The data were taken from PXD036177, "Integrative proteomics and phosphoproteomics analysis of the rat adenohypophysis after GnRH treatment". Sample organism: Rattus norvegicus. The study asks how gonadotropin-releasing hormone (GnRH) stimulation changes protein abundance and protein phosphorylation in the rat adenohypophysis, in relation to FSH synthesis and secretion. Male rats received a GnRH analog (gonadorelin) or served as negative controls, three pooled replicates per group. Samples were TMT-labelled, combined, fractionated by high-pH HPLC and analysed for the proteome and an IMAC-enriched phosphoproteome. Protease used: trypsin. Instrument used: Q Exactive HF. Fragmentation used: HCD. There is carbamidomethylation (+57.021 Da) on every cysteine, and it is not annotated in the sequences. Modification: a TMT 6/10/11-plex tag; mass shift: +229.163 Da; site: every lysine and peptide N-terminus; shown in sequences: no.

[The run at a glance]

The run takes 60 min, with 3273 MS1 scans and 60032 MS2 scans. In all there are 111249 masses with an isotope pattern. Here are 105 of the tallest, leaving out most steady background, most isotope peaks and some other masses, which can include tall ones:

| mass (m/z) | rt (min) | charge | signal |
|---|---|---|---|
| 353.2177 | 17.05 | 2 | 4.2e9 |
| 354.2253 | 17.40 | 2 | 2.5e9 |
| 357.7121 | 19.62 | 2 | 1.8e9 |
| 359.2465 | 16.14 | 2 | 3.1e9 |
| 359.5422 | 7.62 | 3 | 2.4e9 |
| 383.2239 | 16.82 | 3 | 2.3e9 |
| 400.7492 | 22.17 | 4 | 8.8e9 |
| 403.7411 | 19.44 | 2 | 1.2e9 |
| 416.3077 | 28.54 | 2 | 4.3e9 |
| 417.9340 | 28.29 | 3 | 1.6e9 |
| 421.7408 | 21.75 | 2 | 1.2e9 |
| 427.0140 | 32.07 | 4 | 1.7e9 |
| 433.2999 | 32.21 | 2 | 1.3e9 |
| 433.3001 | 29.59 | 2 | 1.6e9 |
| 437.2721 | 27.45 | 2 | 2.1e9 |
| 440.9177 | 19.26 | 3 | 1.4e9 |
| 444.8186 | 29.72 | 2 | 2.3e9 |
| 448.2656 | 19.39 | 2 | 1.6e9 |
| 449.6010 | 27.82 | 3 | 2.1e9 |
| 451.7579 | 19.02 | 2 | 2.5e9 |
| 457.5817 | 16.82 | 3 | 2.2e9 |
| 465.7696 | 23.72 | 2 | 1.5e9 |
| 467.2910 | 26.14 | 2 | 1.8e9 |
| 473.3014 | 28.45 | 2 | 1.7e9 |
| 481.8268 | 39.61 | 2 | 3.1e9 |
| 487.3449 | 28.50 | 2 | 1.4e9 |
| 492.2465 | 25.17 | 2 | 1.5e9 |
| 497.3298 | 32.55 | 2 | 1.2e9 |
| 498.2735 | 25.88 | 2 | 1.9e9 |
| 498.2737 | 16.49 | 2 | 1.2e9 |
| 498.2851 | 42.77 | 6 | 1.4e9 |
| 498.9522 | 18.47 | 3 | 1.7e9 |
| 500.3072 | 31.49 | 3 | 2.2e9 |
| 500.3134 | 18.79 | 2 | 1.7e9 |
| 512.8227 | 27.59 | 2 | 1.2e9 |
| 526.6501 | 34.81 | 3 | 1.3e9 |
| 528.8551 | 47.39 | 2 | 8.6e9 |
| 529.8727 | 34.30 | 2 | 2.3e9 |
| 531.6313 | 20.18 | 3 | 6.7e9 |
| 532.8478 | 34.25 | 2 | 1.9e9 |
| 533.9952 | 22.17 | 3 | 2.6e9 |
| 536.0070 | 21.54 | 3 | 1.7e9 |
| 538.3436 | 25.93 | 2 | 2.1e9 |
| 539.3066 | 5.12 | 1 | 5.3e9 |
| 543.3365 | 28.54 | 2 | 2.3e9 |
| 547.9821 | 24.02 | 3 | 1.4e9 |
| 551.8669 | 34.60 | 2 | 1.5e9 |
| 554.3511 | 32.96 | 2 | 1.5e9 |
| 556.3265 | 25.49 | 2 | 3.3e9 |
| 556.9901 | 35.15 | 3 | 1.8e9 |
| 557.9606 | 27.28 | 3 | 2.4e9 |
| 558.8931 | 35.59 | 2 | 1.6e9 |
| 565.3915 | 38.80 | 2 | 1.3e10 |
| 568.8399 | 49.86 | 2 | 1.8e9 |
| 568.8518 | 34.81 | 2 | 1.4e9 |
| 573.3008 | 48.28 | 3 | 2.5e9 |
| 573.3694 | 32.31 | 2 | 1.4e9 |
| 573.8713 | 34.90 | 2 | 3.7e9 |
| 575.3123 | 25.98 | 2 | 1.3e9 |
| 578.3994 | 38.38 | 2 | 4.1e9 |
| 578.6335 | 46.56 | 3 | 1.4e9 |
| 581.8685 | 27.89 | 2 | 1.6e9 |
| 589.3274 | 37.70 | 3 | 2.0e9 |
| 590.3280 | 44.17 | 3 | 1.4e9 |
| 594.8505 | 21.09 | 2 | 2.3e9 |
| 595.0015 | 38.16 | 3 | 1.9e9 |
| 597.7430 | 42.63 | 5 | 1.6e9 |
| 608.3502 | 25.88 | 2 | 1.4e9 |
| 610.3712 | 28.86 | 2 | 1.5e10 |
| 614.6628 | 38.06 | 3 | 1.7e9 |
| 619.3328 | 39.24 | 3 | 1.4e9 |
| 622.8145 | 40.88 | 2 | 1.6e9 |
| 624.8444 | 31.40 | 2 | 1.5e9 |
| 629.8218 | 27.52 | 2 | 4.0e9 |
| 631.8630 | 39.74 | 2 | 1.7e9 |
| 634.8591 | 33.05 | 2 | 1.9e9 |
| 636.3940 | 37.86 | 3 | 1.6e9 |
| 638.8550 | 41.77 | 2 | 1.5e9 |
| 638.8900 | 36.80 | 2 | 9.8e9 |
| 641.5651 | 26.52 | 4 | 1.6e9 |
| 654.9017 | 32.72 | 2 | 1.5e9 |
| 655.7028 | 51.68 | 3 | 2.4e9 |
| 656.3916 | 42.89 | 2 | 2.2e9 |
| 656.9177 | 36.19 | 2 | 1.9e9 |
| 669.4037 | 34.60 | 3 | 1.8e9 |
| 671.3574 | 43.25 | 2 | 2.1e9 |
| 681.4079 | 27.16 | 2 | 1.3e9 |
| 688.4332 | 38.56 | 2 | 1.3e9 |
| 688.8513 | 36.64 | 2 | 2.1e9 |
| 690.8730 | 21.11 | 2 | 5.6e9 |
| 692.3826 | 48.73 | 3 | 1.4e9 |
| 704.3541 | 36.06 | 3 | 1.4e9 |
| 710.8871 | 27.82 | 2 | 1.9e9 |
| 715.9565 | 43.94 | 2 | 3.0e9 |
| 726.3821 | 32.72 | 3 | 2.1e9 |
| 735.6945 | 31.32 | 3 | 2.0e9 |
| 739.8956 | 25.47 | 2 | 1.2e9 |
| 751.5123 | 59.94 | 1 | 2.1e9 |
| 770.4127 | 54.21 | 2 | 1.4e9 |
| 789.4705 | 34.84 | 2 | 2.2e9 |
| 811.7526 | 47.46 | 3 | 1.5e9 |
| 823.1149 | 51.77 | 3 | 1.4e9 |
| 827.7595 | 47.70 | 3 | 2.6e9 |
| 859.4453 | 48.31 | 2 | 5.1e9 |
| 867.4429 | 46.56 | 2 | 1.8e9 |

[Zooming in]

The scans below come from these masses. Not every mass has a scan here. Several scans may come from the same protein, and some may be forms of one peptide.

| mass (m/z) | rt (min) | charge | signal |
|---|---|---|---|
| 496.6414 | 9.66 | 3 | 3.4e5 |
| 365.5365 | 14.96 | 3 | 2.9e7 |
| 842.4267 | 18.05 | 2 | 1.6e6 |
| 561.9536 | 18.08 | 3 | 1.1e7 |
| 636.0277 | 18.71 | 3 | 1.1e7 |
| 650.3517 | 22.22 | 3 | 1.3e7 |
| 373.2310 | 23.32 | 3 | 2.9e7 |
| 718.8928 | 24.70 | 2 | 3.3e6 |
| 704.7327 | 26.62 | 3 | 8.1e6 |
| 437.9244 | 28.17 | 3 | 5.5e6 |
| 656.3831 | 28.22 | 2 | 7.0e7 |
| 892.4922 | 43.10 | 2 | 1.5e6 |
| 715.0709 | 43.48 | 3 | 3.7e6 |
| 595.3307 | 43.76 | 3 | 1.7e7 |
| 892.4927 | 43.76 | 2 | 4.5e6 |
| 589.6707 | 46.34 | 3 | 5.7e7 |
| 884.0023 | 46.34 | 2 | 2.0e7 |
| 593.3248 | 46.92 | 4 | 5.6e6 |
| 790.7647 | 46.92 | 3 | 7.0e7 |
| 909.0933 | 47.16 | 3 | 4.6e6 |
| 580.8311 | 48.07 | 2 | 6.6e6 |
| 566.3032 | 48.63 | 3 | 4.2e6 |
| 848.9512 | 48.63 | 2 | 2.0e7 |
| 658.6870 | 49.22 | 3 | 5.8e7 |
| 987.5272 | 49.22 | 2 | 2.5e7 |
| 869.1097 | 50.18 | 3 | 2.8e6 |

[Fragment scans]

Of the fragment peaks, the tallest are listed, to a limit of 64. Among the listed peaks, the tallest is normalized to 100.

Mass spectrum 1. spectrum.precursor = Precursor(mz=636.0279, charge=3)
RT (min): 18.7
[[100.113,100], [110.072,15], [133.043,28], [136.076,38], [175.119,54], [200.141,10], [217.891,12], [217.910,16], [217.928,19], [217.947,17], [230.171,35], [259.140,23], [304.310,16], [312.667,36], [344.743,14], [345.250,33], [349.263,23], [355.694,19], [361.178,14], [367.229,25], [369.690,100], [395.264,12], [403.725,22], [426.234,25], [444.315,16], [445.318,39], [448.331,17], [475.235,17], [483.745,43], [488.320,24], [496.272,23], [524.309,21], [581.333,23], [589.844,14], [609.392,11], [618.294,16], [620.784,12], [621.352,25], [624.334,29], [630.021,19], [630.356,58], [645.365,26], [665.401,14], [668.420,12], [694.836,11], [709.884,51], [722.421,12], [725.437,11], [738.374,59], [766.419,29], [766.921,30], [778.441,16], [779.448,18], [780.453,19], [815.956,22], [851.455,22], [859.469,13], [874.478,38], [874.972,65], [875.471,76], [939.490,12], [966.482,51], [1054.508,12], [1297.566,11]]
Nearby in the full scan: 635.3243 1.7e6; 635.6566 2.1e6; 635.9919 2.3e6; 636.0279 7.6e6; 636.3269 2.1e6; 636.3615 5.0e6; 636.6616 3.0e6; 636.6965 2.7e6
Peak labels: 175.12 (y(1)); 230.17 (cleaved tag); 259.14 (y(2)-NH3); 344.74 (b(2)++); 395.26 (b(3)++); 488.32 (y(4)); 524.31 (b(5)++); 581.33 (b(6)++); 630.02 (prec-H2O+++); 630.36 (prec-NH3+++); 645.37 (b(7)++); 709.88 (b(8)++); 766.42 (b(9)++); 766.92 (b(9)++ M+1); 815.96 (b(10)++); 859.47 (y(7))
Best hit: KTTEENQELVTR, 0.99

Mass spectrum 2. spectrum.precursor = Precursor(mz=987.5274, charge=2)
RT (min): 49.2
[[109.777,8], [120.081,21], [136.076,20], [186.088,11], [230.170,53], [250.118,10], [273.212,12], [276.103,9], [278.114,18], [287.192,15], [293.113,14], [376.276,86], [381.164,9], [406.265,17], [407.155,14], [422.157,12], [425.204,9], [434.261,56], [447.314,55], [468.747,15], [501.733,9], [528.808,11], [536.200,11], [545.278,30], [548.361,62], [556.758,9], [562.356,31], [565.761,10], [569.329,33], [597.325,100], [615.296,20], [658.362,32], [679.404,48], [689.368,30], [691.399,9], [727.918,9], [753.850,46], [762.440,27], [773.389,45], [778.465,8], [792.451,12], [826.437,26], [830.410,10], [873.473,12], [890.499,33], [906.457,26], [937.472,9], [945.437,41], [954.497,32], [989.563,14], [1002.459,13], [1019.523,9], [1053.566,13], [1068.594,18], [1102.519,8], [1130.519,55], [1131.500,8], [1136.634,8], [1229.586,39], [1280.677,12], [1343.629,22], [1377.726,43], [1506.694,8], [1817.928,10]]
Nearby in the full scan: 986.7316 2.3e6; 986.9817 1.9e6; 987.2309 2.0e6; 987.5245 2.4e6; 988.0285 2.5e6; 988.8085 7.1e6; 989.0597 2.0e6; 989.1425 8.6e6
Peak labels: 120.08 (Imm-F); 136.08 (Imm-Y); 230.17 (cleaved tag); 287.19 (b(1)); 376.28 (y(1)); 406.27 (a(2)); 434.26 (b(2)); 562.36 (y(2)); 569.33 (a(3)); 597.33 (b(3)); 689.37 (y(9)++); 691.40 (y(3)); 792.45 (y(4)); 906.46 (b(6)); 1068.59 (y(6)); 1280.68 (y(8)); 1377.73 (y(9))
Best hit: GFYPPDIYTEWK, 0.99

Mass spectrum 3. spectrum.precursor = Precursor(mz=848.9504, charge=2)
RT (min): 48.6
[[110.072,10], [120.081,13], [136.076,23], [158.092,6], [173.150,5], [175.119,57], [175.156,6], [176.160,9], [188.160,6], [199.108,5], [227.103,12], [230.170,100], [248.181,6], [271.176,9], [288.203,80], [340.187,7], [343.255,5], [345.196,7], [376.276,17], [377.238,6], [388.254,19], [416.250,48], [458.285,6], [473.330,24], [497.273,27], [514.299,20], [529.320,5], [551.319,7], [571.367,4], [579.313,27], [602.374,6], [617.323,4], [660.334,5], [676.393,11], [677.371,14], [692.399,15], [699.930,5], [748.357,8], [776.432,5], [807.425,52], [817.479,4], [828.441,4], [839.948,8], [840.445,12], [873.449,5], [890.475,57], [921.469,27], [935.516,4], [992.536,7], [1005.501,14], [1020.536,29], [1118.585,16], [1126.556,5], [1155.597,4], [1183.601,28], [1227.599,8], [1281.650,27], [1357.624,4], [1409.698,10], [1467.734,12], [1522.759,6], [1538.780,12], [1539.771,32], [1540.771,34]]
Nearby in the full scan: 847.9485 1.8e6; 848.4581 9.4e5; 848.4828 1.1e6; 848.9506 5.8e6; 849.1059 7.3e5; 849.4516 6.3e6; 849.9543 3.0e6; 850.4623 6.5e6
Peak labels: 136.08 (Imm-Y); 158.09 (y(1)-NH3); 175.12 (y(1)); 199.11 (internal PE-CO); 227.10 (internal PE); 230.17 (cleaved tag); 271.18 (y(2)-NH3); 288.20 (y(2)); 340.19 (internal PEL); 388.25 (a(1)); 416.25 (b(1)); 497.27 (y(4)-NH3); 514.30 (y(4)); 551.32 (a(2)); 579.31 (b(2)); 660.33 (y(5)-NH3); 692.40 (b(3)); 776.43 (y(6)); 807.43 (b(4)); 839.95 (prec-H2O++); 840.45 (prec-H2O++ M+1); 873.45 (y(7)-NH3); 890.48 (y(7)); 921.47 (b(5)); 992.54 (a(6)); 1005.50 (y(8)); 1020.54 (b(6)); 1118.59 (y(9)); 1183.60 (b(7)); 1281.65 (y(10)); 1409.70 (b(9))
Best hit: WYLDNVYPELR, 0.99

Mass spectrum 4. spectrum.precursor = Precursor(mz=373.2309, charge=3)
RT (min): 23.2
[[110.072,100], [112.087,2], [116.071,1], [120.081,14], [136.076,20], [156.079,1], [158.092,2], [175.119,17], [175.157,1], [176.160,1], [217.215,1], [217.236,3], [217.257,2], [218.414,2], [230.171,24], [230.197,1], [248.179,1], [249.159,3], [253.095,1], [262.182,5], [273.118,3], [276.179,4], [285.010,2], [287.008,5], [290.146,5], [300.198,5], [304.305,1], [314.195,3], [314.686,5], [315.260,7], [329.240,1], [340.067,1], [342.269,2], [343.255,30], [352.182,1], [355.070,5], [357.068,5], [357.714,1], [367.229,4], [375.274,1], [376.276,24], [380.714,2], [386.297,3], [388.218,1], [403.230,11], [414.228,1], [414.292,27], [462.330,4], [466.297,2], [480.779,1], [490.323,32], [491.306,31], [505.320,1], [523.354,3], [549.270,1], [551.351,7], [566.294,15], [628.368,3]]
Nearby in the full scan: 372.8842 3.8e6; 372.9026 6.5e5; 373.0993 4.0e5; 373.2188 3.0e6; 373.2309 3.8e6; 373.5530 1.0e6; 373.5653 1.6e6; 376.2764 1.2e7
Peak labels: 112.09 (Imm-R-NH3); 120.08 (Imm-F); 158.09 (y(1)-NH3); 175.12 (y(1)); 230.17 (cleaved tag); 314.69 (y(5)++); 315.26 (a(1)); 343.26 (b(1)); 367.23 (prec-H2O+++); 388.22 (y(6)++); 462.33 (a(2)); 490.32 (b(2)); 628.37 (y(5))
Best hit: LFWVAPR, 0.50; else LM[+15.9949]RSLPR, 0.20
More than one sequence is compatible with the scan.

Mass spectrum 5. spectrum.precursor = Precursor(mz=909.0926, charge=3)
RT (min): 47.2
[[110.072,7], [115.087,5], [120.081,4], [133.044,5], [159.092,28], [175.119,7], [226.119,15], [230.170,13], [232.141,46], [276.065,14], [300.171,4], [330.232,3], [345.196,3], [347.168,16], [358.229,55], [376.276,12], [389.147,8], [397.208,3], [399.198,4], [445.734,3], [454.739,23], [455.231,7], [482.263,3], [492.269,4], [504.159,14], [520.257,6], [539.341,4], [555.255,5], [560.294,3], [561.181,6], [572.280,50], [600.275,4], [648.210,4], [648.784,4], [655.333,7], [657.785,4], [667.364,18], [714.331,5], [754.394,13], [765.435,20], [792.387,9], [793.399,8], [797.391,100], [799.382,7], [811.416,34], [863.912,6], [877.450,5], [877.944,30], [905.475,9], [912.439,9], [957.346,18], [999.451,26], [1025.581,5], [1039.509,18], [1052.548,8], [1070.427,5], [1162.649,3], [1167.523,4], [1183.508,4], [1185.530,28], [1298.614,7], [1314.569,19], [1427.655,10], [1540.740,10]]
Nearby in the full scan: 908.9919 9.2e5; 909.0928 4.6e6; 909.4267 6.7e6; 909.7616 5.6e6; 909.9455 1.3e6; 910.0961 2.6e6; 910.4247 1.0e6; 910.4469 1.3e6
Peak labels: 133.04 (Imm-C(cam)); 159.09 (Imm-W); 175.12 (y(1)); 226.12 (internal PQ); 230.17 (cleaved tag); 232.14 (y(2)); 276.07 (internal CD); 300.17 (internal LW); 330.23 (a(1)); 347.17 (y(3)); 358.23 (b(1)); 389.15 (internal CDL); 399.20 (y(7)++); 504.16 (internal PMCD); 555.26 (y(5)-NH3); 572.28 (y(5)); 667.36 (b(4)); 754.39 (b(5)); 793.40 (b(6)-H2O); 797.39 (y(7)); 811.42 (b(6)); 999.45 (y(9)); 1039.51 (b(8)); 1167.52 (y(10)-H2O); 1185.53 (y(10)); 1298.61 (y(11)); 1314.57 (b(10)); 1427.66 (b(11)); 1540.74 (b(12))
Best hit: QPPDSGPMCDLLWSDPQPQN[+0.9840]GR, 0.99

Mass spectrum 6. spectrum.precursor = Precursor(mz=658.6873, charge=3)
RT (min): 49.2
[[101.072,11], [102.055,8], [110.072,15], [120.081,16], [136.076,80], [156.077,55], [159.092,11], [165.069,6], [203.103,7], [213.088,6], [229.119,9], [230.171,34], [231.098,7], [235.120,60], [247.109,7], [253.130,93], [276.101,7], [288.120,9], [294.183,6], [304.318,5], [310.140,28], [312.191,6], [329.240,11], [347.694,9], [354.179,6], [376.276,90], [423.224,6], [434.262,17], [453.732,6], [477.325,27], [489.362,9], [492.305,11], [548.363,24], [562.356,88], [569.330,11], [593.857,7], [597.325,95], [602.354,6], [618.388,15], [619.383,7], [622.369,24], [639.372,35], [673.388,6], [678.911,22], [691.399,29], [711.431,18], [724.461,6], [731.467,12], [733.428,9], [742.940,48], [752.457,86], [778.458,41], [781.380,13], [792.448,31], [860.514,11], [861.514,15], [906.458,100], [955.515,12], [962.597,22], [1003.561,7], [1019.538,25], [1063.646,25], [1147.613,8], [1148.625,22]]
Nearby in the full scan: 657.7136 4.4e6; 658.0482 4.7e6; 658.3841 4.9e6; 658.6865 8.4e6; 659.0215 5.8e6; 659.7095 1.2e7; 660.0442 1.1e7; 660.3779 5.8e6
The same neutral mass as scan 2, at another charge and at about the same time. Shared peaks include that scan's b(2), b(3), b(6), y(1), y(2), y(3) and y(4).
Peak labels: 102.06 (Imm-E); 120.08 (Imm-F); 136.08 (Imm-Y); 159.09 (Imm-W); 230.17 (cleaved tag); 310.14 (internal PPD); 376.28 (y(1)); 423.22 (internal PPDI); 434.26 (b(2)); 562.36 (y(2)); 569.33 (a(3)); 597.33 (b(3)); 673.39 (y(3)-H2O); 691.40 (y(3)); 792.45 (y(4)); 906.46 (b(6)); 955.52 (y(5)); 1019.54 (b(7))
Best hit: GFYPPDIYTEWK, 0.99

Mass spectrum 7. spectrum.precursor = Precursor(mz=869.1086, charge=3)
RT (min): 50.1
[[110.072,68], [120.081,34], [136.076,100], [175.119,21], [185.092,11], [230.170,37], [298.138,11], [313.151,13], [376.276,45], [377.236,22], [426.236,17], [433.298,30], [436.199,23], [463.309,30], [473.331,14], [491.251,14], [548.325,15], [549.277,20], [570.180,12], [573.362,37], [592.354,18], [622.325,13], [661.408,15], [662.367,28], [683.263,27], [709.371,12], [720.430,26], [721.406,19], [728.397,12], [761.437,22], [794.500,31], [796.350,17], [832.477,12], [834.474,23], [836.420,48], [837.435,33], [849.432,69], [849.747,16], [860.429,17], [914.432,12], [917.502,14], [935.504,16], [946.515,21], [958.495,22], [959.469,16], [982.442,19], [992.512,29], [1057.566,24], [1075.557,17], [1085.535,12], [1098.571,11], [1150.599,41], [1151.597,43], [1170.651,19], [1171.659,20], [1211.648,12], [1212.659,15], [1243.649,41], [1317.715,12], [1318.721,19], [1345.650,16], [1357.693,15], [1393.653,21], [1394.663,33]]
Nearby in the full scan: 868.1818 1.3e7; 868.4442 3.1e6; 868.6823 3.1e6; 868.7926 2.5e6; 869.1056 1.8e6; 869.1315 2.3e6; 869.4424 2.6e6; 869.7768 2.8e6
Peak labels: 120.08 (Imm-F); 136.08 (Imm-Y); 175.12 (y(1)); 230.17 (cleaved tag); 917.50 (b(7)-H2O); 935.50 (b(7)); 982.44 (y(8)); 1098.57 (b(8)); 1211.65 (b(9)); 1212.66 (b(9) M+1); 1393.65 (y(12)); 1394.66 (y(12) M+1)
Best hit: VLM[+15.9949]ASTSYLPSQVTEMFNQGR via the M+1 peak, 0.50

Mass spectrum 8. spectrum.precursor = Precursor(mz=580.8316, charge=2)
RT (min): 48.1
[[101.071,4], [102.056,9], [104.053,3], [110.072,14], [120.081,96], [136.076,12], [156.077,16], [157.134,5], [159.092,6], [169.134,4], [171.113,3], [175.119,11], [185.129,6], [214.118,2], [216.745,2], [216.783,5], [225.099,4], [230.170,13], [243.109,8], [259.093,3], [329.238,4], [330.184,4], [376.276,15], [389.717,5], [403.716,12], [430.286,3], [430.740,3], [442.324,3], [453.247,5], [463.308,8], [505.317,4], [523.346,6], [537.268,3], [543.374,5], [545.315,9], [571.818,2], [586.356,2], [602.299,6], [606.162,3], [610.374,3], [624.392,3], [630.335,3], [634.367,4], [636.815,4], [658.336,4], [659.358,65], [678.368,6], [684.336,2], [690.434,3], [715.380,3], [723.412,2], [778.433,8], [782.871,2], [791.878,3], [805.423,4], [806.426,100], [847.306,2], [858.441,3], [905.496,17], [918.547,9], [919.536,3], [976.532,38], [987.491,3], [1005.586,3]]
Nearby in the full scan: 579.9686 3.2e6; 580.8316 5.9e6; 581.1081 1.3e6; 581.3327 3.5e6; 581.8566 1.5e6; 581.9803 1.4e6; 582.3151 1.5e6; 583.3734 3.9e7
Peak labels: 110.07 (Imm-H); 120.08 (Imm-F); 156.08 (y(1)); 225.10 (y(2)-H2O); 230.17 (cleaved tag); 243.11 (y(2)); 329.24 (b(1)); 442.32 (b(2)); 543.37 (b(3)); 571.82 (prec-H2O++); 690.43 (b(4)); 918.55 (b(6)); 1005.59 (b(7))
Best hit: VLTFLDSH, 0.35; else VITFLDSH, 0.35
Leucine and isoleucine cannot be told apart here.

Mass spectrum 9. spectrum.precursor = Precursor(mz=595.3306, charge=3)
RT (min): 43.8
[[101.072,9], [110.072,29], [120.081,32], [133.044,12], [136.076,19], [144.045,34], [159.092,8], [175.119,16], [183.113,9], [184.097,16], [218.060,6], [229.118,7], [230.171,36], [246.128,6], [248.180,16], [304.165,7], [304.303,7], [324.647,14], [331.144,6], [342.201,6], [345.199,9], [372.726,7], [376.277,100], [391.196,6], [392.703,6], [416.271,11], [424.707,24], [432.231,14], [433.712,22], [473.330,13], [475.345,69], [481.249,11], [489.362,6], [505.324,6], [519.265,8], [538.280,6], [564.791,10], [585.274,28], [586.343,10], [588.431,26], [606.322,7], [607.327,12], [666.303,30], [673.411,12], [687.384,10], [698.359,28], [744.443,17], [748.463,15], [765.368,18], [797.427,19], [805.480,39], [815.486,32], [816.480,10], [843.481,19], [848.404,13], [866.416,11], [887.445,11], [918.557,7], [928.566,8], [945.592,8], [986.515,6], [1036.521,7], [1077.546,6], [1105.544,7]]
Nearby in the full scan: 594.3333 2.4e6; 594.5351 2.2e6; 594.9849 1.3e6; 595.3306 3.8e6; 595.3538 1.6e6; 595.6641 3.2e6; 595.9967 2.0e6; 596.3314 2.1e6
Peak labels: 133.04 (Imm-C(cam)); 230.17 (cleaved tag); 331.14 (internal LGC); 376.28 (y(1)); 432.23 (b(2)); 475.35 (y(2)); 519.27 (b(3)); 588.43 (y(3)); 666.30 (b(4)); 748.46 (y(4)); 765.37 (b(5)); 805.48 (y(5)); 848.40 (b(6)-H2O); 866.42 (b(6)); 1036.52 (b(8))
Best hit: SN[+0.9840]SM[+15.9949]VTLGCLVK, 0.98

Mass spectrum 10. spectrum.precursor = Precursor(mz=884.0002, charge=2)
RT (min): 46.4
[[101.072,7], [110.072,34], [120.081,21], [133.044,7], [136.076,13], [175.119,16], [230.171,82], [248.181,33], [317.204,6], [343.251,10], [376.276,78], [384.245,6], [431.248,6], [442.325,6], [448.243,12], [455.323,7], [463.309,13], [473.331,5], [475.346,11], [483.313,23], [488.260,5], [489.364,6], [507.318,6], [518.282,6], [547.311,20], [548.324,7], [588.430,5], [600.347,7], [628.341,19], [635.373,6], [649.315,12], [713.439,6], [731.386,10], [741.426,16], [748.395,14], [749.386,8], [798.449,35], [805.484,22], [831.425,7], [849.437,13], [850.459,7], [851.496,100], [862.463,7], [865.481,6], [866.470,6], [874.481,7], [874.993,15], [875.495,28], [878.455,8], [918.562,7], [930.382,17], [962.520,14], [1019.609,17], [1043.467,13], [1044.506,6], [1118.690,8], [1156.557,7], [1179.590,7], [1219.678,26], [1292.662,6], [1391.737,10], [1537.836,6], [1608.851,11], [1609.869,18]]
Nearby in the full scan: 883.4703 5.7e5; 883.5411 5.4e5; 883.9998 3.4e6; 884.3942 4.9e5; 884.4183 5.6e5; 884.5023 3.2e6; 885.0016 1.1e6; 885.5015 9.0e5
Against scan 9, this peptide measures about 16.98 Da lighter. Recurring here: scan 9's y(1), y(2), y(3) and y(5). Moved by the same mass: that scan's b(4) to 649.32, b(5) to 748.40, b(6) to 849.44.
Peak labels: 133.04 (Imm-C(cam)); 230.17 (cleaved tag); 317.20 (b(1)); 376.28 (y(1)); 431.25 (b(2)); 475.35 (y(2)); 518.28 (b(3)); 588.43 (y(3)); 649.32 (b(4)); 748.40 (b(5)); 805.48 (y(5)); 831.43 (b(6)-H2O); 849.44 (b(6)); 874.99 (prec-H2O++); 875.50 (prec-NH3++); 918.56 (y(6)); 962.52 (b(7)); 1019.61 (y(7)); 1118.69 (y(8)); 1179.59 (b(9)); 1292.66 (b(10)); 1391.74 (b(11))
Best hit: SNSMVTLGCLVK, 0.99

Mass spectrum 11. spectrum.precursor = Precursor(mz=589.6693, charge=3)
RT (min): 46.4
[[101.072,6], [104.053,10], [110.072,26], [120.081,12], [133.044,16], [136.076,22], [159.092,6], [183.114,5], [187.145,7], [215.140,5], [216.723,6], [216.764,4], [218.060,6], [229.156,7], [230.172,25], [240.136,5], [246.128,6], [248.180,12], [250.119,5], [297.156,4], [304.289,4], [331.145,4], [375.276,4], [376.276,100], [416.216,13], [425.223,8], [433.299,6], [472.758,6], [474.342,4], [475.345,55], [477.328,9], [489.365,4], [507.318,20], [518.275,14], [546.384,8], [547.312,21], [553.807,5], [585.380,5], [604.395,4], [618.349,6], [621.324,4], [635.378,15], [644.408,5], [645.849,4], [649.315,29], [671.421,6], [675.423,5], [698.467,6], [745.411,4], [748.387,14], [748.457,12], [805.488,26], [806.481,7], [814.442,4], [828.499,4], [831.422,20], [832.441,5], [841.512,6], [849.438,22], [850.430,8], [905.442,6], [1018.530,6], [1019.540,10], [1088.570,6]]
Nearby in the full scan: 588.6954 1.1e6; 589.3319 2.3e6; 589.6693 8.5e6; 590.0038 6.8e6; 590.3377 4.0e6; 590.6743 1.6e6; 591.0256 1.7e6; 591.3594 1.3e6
The same neutral mass as scan 10, at another charge and at about the same time. Shared peaks include that scan's b(3), b(4), b(5), b(6), y(1), y(2) and y(5).
Peak labels: 104.05 (Imm-M); 133.04 (Imm-C(cam)); 187.15 (internal TL-CO); 215.14 (internal TL); 218.06 (internal GC); 230.17 (cleaved tag); 331.15 (internal LGC); 376.28 (y(1)); 475.35 (y(2)); 518.28 (b(3)); 621.32 (a(4)); 649.32 (b(4)); 748.39 (b(5)); 748.46 (y(4)); 805.49 (y(5)); 831.42 (b(6)-H2O); 849.44 (b(6)); 1019.54 (b(8))
Best hit: SNSMVTLGCLVK, 0.95

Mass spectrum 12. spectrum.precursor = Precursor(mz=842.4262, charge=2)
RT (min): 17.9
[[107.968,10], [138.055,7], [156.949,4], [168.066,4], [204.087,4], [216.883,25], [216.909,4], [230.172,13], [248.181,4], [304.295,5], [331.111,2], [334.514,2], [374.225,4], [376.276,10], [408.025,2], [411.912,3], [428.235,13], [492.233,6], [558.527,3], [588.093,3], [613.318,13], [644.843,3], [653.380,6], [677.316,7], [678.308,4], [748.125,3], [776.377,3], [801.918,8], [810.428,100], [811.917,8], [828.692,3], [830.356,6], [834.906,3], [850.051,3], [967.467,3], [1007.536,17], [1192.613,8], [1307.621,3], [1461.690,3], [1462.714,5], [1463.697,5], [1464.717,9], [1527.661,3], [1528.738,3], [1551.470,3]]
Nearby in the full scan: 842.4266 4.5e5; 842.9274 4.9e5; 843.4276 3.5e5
Peak labels: 230.17 (cleaved tag); 376.28 (y(1)); 428.24 (b(2)-CH4SO); 492.23 (b(2)); 613.32 (b(4)-CH4SO); 653.38 (y(3)); 677.32 (b(4)); 810.43 (prec-CH4SO++); 967.47 (b(7)-CH4SO); 1007.54 (y(6)); 1192.61 (y(8))
Best hit: M[+15.9949]N[+0.9840]GQPQENYK, 0.99

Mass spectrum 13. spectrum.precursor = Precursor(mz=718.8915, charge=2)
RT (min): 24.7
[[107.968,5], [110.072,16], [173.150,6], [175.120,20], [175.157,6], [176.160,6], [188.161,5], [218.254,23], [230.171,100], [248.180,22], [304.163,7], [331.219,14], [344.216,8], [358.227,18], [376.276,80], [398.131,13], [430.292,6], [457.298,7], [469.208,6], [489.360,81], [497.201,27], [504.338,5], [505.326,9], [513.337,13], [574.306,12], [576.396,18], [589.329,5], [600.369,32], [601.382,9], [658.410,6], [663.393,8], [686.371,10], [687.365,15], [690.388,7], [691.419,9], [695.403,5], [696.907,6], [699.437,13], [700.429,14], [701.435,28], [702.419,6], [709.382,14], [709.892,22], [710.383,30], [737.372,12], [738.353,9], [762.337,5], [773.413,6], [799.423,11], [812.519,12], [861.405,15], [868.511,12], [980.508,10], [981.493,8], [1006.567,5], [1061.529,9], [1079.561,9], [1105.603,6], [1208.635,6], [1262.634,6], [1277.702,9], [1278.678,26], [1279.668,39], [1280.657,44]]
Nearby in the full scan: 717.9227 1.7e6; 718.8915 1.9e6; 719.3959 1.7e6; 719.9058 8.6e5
Peak labels: 230.17 (cleaved tag); 358.23 (b(1)); 376.28 (y(1)); 457.30 (b(2)); 489.36 (y(2)); 576.40 (y(3)); 589.33 (a(3)); 691.42 (y(4)); 709.89 (prec-H2O++); 710.38 (prec-NH3++); 861.41 (b(5)); 980.51 (y(6)); 1061.53 (b(7)); 1079.56 (y(7))
Best hit: QVCEDSLK, 0.90

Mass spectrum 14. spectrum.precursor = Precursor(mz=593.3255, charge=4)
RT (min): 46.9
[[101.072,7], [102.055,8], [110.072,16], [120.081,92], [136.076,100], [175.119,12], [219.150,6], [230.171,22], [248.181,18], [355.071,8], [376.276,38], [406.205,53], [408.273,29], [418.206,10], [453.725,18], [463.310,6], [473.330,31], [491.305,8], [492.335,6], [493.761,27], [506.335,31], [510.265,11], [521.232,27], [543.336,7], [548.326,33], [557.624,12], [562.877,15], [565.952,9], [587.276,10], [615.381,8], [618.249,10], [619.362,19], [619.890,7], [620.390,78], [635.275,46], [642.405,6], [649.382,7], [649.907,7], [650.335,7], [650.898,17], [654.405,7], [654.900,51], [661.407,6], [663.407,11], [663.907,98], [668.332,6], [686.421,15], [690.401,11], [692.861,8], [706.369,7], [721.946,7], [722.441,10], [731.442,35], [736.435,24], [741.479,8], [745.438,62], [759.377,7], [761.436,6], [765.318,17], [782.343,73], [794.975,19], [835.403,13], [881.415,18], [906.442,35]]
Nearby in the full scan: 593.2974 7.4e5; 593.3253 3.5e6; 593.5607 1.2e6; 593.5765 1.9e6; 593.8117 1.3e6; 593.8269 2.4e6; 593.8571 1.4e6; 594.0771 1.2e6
Peak labels: 120.08 (Imm-F); 136.08 (Imm-Y); 175.12 (y(1)); 230.17 (cleaved tag); 406.21 (y(4)); 408.27 (b(3)++); 506.34 (b(5)++); 521.23 (y(5)); 562.88 (b(6)++); 618.25 (y(6)-NH3); 620.39 (b(7)++); 635.28 (y(6)); 654.90 (b(8)-H2O++); 663.91 (b(8)++); 736.44 (b(9)-H2O++); 745.44 (b(9)++); 765.32 (y(7)-NH3); 782.34 (y(7)); 794.98 (b(10)++); 881.42 (y(8))
Best hit: DLKPVLDSYVFNDGSSR, 0.99

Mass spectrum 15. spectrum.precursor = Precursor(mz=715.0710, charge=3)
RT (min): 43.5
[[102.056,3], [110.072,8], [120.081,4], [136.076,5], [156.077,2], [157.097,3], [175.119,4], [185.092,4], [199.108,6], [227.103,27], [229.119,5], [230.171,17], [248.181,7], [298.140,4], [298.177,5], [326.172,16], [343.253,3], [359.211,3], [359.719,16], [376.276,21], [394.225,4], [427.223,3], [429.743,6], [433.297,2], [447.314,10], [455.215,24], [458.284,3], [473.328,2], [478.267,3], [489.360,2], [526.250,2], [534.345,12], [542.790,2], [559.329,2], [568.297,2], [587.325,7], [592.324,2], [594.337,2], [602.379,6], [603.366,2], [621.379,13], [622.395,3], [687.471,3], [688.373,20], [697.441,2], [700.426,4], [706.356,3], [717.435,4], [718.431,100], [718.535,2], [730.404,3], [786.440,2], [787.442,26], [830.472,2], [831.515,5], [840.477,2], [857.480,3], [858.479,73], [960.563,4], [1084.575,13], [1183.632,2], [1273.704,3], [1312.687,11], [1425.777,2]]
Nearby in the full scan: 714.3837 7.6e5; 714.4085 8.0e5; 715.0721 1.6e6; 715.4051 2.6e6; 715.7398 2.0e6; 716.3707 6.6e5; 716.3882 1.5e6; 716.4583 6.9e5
Peak labels: 102.06 (Imm-E); 157.10 (internal PS-CO); 185.09 (internal PS); 199.11 (internal PE-CO); 227.10 (internal PE); 229.12 (internal EV); 230.17 (cleaved tag); 298.14 (internal APE); 298.18 (internal IPS); 326.17 (internal PEV); 359.21 (b(1)); 359.72 (y(5)++); 376.28 (y(1)); 427.22 (internal EIPS); 447.31 (y(2)); 455.22 (internal PEVE); 458.28 (b(2)); 534.35 (y(3)); 559.33 (b(3)); 568.30 (internal PEVEI); 603.37 (y(4)-H2O); 621.38 (y(4)); 688.37 (b(4)); 700.43 (y(5)-H2O); 718.43 (y(5)); 787.44 (b(5)); 831.52 (y(6)); 858.48 (b(6)); 960.56 (y(7)); 1084.58 (b(8)); 1312.69 (b(10)); 1425.78 (b(11))
Best hit: EVTEVAPEVEIPSSAK, 0.99

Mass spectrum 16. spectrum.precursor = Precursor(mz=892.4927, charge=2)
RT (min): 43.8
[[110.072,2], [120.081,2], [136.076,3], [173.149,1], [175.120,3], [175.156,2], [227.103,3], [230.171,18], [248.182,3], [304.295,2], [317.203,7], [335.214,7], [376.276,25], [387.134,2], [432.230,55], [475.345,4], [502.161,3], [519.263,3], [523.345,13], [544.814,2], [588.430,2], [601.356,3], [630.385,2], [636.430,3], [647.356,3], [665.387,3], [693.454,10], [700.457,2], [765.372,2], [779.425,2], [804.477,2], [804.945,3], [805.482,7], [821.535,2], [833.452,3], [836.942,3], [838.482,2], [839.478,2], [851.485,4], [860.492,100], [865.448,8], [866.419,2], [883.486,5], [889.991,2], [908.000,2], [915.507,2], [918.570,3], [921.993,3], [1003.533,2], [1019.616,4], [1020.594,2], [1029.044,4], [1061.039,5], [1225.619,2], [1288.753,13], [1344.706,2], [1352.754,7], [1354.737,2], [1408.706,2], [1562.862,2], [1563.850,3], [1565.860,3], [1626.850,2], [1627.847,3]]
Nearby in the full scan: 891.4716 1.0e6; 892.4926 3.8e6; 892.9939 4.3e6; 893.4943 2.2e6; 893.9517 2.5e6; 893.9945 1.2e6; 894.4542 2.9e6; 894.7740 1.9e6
The same neutral mass as scan 9, in a different charge state and at about the same time. Recurring here: scan 9's b(2), b(3), b(5), b(6), y(1), y(2), y(3) and y(5).
Peak labels: 230.17 (cleaved tag); 317.20 (b(1)); 376.28 (y(1)); 432.23 (b(2)); 475.35 (y(2)); 519.26 (b(3)); 588.43 (y(3)); 765.37 (b(5)); 805.48 (y(5)); 860.49 (prec-CH4SO++); 866.42 (b(6)); 883.49 (prec-H2O++); 915.51 (b(7)-CH4SO); 918.57 (y(6)); 1019.62 (y(7)); 1288.75 (y(10)-CH4SO); 1344.71 (b(11)-CH4SO); 1352.75 (y(10)); 1408.71 (b(11))
Best hit: SN[+0.9840]SM[+15.9949]VTLGCLVK, 0.99

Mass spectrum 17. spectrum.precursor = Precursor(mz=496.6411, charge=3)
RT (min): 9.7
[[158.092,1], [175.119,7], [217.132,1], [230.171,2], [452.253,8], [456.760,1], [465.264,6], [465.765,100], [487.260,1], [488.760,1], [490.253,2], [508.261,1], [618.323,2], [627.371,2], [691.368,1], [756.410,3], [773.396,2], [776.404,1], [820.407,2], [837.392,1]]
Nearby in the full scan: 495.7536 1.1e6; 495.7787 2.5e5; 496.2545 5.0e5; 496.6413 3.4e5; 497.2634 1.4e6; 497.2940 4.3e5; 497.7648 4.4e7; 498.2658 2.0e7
Peak labels: nothing assigned
Best hit: no reliable match

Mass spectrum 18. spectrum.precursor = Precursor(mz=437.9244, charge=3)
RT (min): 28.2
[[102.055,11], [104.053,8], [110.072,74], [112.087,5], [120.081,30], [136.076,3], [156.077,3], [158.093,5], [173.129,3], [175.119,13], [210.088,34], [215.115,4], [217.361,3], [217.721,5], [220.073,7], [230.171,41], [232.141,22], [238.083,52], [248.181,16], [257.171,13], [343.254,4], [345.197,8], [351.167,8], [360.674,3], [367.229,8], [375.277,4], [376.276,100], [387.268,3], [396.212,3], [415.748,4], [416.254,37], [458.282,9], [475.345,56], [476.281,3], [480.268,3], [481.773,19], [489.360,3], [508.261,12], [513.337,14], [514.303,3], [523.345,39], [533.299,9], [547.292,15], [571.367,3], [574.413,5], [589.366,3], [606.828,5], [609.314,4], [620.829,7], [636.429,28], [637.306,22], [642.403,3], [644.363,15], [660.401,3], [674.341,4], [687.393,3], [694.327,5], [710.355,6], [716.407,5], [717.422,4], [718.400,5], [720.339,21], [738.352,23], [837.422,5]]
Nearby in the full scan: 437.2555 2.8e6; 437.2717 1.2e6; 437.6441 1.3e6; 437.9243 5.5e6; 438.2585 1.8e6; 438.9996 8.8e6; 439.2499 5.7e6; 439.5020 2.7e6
Peak labels: 102.06 (Imm-E); 136.08 (Imm-Y); 230.17 (cleaved tag); 345.20 (b(1)); 376.28 (y(1)); 475.35 (y(2)); 480.27 (a(2)); 508.26 (b(2)); 574.41 (y(3)); 609.31 (a(3)); 637.31 (b(3)); 710.36 (a(4)); 720.34 (b(4)-H2O); 738.35 (b(4)); 837.42 (b(5))
Best hit: DYETVVK, 0.99

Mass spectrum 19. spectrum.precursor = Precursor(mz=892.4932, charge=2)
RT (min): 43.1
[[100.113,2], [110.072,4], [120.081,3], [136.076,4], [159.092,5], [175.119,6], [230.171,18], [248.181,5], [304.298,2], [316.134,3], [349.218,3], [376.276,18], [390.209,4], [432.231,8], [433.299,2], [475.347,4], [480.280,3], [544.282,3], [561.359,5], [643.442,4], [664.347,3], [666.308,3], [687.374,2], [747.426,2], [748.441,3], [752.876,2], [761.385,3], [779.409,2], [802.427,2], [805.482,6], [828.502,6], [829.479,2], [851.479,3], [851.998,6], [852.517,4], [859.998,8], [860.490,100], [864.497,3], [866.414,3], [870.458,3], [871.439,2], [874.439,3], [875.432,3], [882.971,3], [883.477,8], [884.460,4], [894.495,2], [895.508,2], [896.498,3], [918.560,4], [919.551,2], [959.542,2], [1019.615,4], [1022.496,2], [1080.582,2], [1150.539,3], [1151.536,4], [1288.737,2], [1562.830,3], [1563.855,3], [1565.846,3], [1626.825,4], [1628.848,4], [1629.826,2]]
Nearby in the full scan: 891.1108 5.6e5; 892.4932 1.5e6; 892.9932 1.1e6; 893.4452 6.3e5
Same precursor as scan 16. Recurring here: scan 16's b(2), b(6), y(1), y(2), y(5), y(6) and y(7).
Peak labels: 230.17 (cleaved tag); 376.28 (y(1)); 432.23 (b(2)); 475.35 (y(2)); 805.48 (y(5)); 860.49 (prec-CH4SO++); 866.41 (b(6)); 883.48 (prec-H2O++); 918.56 (y(6)); 1019.62 (y(7))
Best hit: SN[+0.9840]SM[+15.9949]VTLGCLVK, 0.98

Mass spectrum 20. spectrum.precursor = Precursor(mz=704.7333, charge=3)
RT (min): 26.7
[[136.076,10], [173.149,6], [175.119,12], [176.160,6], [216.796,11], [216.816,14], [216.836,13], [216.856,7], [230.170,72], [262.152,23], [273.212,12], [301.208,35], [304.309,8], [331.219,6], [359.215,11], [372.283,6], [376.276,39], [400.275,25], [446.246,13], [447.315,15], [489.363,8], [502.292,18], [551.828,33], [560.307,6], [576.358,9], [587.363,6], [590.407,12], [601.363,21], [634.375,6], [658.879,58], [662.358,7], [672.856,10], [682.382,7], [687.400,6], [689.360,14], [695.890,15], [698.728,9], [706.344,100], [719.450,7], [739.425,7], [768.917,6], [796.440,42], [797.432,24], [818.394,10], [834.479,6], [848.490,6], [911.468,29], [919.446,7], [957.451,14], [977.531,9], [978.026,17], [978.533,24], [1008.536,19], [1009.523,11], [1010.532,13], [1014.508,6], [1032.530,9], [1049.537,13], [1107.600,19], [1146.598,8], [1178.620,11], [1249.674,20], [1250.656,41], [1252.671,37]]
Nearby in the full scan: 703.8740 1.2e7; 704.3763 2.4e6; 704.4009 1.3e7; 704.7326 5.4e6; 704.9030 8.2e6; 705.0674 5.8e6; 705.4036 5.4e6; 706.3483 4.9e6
Peak labels: 136.08 (Imm-Y); 230.17 (cleaved tag); 331.22 (b(1)); 376.28 (y(1)); 446.25 (b(2)); 447.32 (y(2)); 502.29 (b(5)++); 551.83 (b(6)++); 576.36 (y(3)); 601.36 (b(7)++); 658.88 (b(8)++); 687.40 (b(9)++); 698.73 (prec-H2O+++); 739.43 (y(4)); 768.92 (b(10)++); 796.44 (y(5)); 911.47 (y(6)); 1010.53 (y(7))
Best hit: TDKAEVVN[+0.9840]GYEAK, 0.99

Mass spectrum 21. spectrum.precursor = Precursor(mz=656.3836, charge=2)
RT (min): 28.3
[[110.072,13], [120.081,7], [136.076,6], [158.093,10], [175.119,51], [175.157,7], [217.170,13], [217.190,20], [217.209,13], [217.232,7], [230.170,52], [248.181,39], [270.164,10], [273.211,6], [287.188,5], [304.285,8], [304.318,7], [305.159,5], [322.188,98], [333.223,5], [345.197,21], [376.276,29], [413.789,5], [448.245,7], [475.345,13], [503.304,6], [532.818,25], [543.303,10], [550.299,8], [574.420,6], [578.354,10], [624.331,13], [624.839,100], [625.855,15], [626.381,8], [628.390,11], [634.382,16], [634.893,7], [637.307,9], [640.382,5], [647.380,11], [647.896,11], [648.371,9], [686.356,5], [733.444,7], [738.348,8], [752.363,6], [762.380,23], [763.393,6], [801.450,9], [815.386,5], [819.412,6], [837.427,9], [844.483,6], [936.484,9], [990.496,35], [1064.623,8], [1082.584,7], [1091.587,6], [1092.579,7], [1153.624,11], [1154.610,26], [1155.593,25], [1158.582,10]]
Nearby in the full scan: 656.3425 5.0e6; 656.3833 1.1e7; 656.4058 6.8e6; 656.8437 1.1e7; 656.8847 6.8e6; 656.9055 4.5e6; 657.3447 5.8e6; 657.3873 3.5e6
The same neutral mass as scan 18, at another charge and at about the same time. The peaks in common include that scan's b(1), b(3), b(4), b(5), y(1), y(2) and y(3).
Peak labels: 136.08 (Imm-Y); 230.17 (cleaved tag); 345.20 (b(1)); 376.28 (y(1)); 475.35 (y(2)); 574.42 (y(3)); 637.31 (b(3)); 647.38 (prec-H2O++); 738.35 (b(4)); 819.41 (b(5)-H2O); 837.43 (b(5)); 936.48 (b(6))
Best hit: DYETVVK, 0.90

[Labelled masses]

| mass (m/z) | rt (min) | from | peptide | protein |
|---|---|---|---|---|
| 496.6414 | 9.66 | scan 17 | not assigned | - |
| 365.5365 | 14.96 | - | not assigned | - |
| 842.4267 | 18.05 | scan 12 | M[+15.9949]N[+0.9840]GQPQENYK | Igg-2a (or a close relative) |
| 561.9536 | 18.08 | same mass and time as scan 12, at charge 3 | M[+15.9949]N[+0.9840]GQPQENYK | Igg-2a (or a close relative) |
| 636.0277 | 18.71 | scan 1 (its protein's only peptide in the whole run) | KTTEENQELVTR | Atg16l1 (rests on one peptide) |
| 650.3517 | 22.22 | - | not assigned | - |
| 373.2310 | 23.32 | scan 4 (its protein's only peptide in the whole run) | LFWVAPR (only a guess) | Bub1b, if the peptide is right (rests on one peptide) |
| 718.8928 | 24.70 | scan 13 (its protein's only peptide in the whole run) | QVCEDSLK | Toe1 (rests on one peptide) |
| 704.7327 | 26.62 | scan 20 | TDKAEVVN[+0.9840]GYEAK | Ankrd13a |
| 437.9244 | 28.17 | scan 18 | DYETVVK | Ppp5c |
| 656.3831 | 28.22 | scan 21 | DYETVVK | Ppp5c |
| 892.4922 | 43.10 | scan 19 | SN[+0.9840]SM[+15.9949]VTLGCLVK | Igg-2a (or a close relative) |
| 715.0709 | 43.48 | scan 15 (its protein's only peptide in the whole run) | EVTEVAPEVEIPSSAK | Map2 (rests on one peptide) |
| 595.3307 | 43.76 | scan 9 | SN[+0.9840]SM[+15.9949]VTLGCLVK | Igg-2a (or a close relative) |
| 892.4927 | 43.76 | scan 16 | SN[+0.9840]SM[+15.9949]VTLGCLVK | Igg-2a (or a close relative) |
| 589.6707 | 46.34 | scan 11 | SNSMVTLGCLVK | Igg-2a (or a close relative) |
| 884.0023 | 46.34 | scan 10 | SNSMVTLGCLVK | Igg-2a (or a close relative) |
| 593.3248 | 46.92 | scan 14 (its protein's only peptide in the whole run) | DLKPVLDSYVFNDGSSR | Tsg101 (rests on one peptide) |
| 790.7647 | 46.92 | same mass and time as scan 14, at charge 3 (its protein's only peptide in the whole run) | DLKPVLDSYVFNDGSSR | Tsg101 (rests on one peptide) |
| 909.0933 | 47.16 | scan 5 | QPPDSGPMCDLLWSDPQPQN[+0.9840]GR | Ppp5c |
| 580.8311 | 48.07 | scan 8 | VLTFLDSH (only a guess) | Galnt2 (or a close relative), if the peptide is right |
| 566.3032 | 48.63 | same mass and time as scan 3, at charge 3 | WYLDNVYPELR | Galnt2 |
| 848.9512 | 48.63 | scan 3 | WYLDNVYPELR | Galnt2 |
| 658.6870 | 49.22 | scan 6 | GFYPPDIYTEWK | Igg-2a |
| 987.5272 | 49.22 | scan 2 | GFYPPDIYTEWK | Igg-2a |
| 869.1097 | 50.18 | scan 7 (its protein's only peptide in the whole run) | VLM[+15.9949]ASTSYLPSQVTEMFNQGR via the M+1 peak (only a guess) | Wipi2, if the peptide is right (rests on one peptide) |

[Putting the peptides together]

- Scans 2, 6, 9, 10, 11, 12, 16 and 19: 3 peptides of Ig gamma-2A chain C region (Igg-2a, P20760). These scans cover residues 19-30 and 246-267 of its 322 residues. 2 of the peptides could also come from a close relative.
- Scans 5, 18 and 21: 2 peptides of Serine/threonine-protein phosphatase 5 (Ppp5c, P53042). These scans cover residues 118-124 and 374-395 of its 499 residues.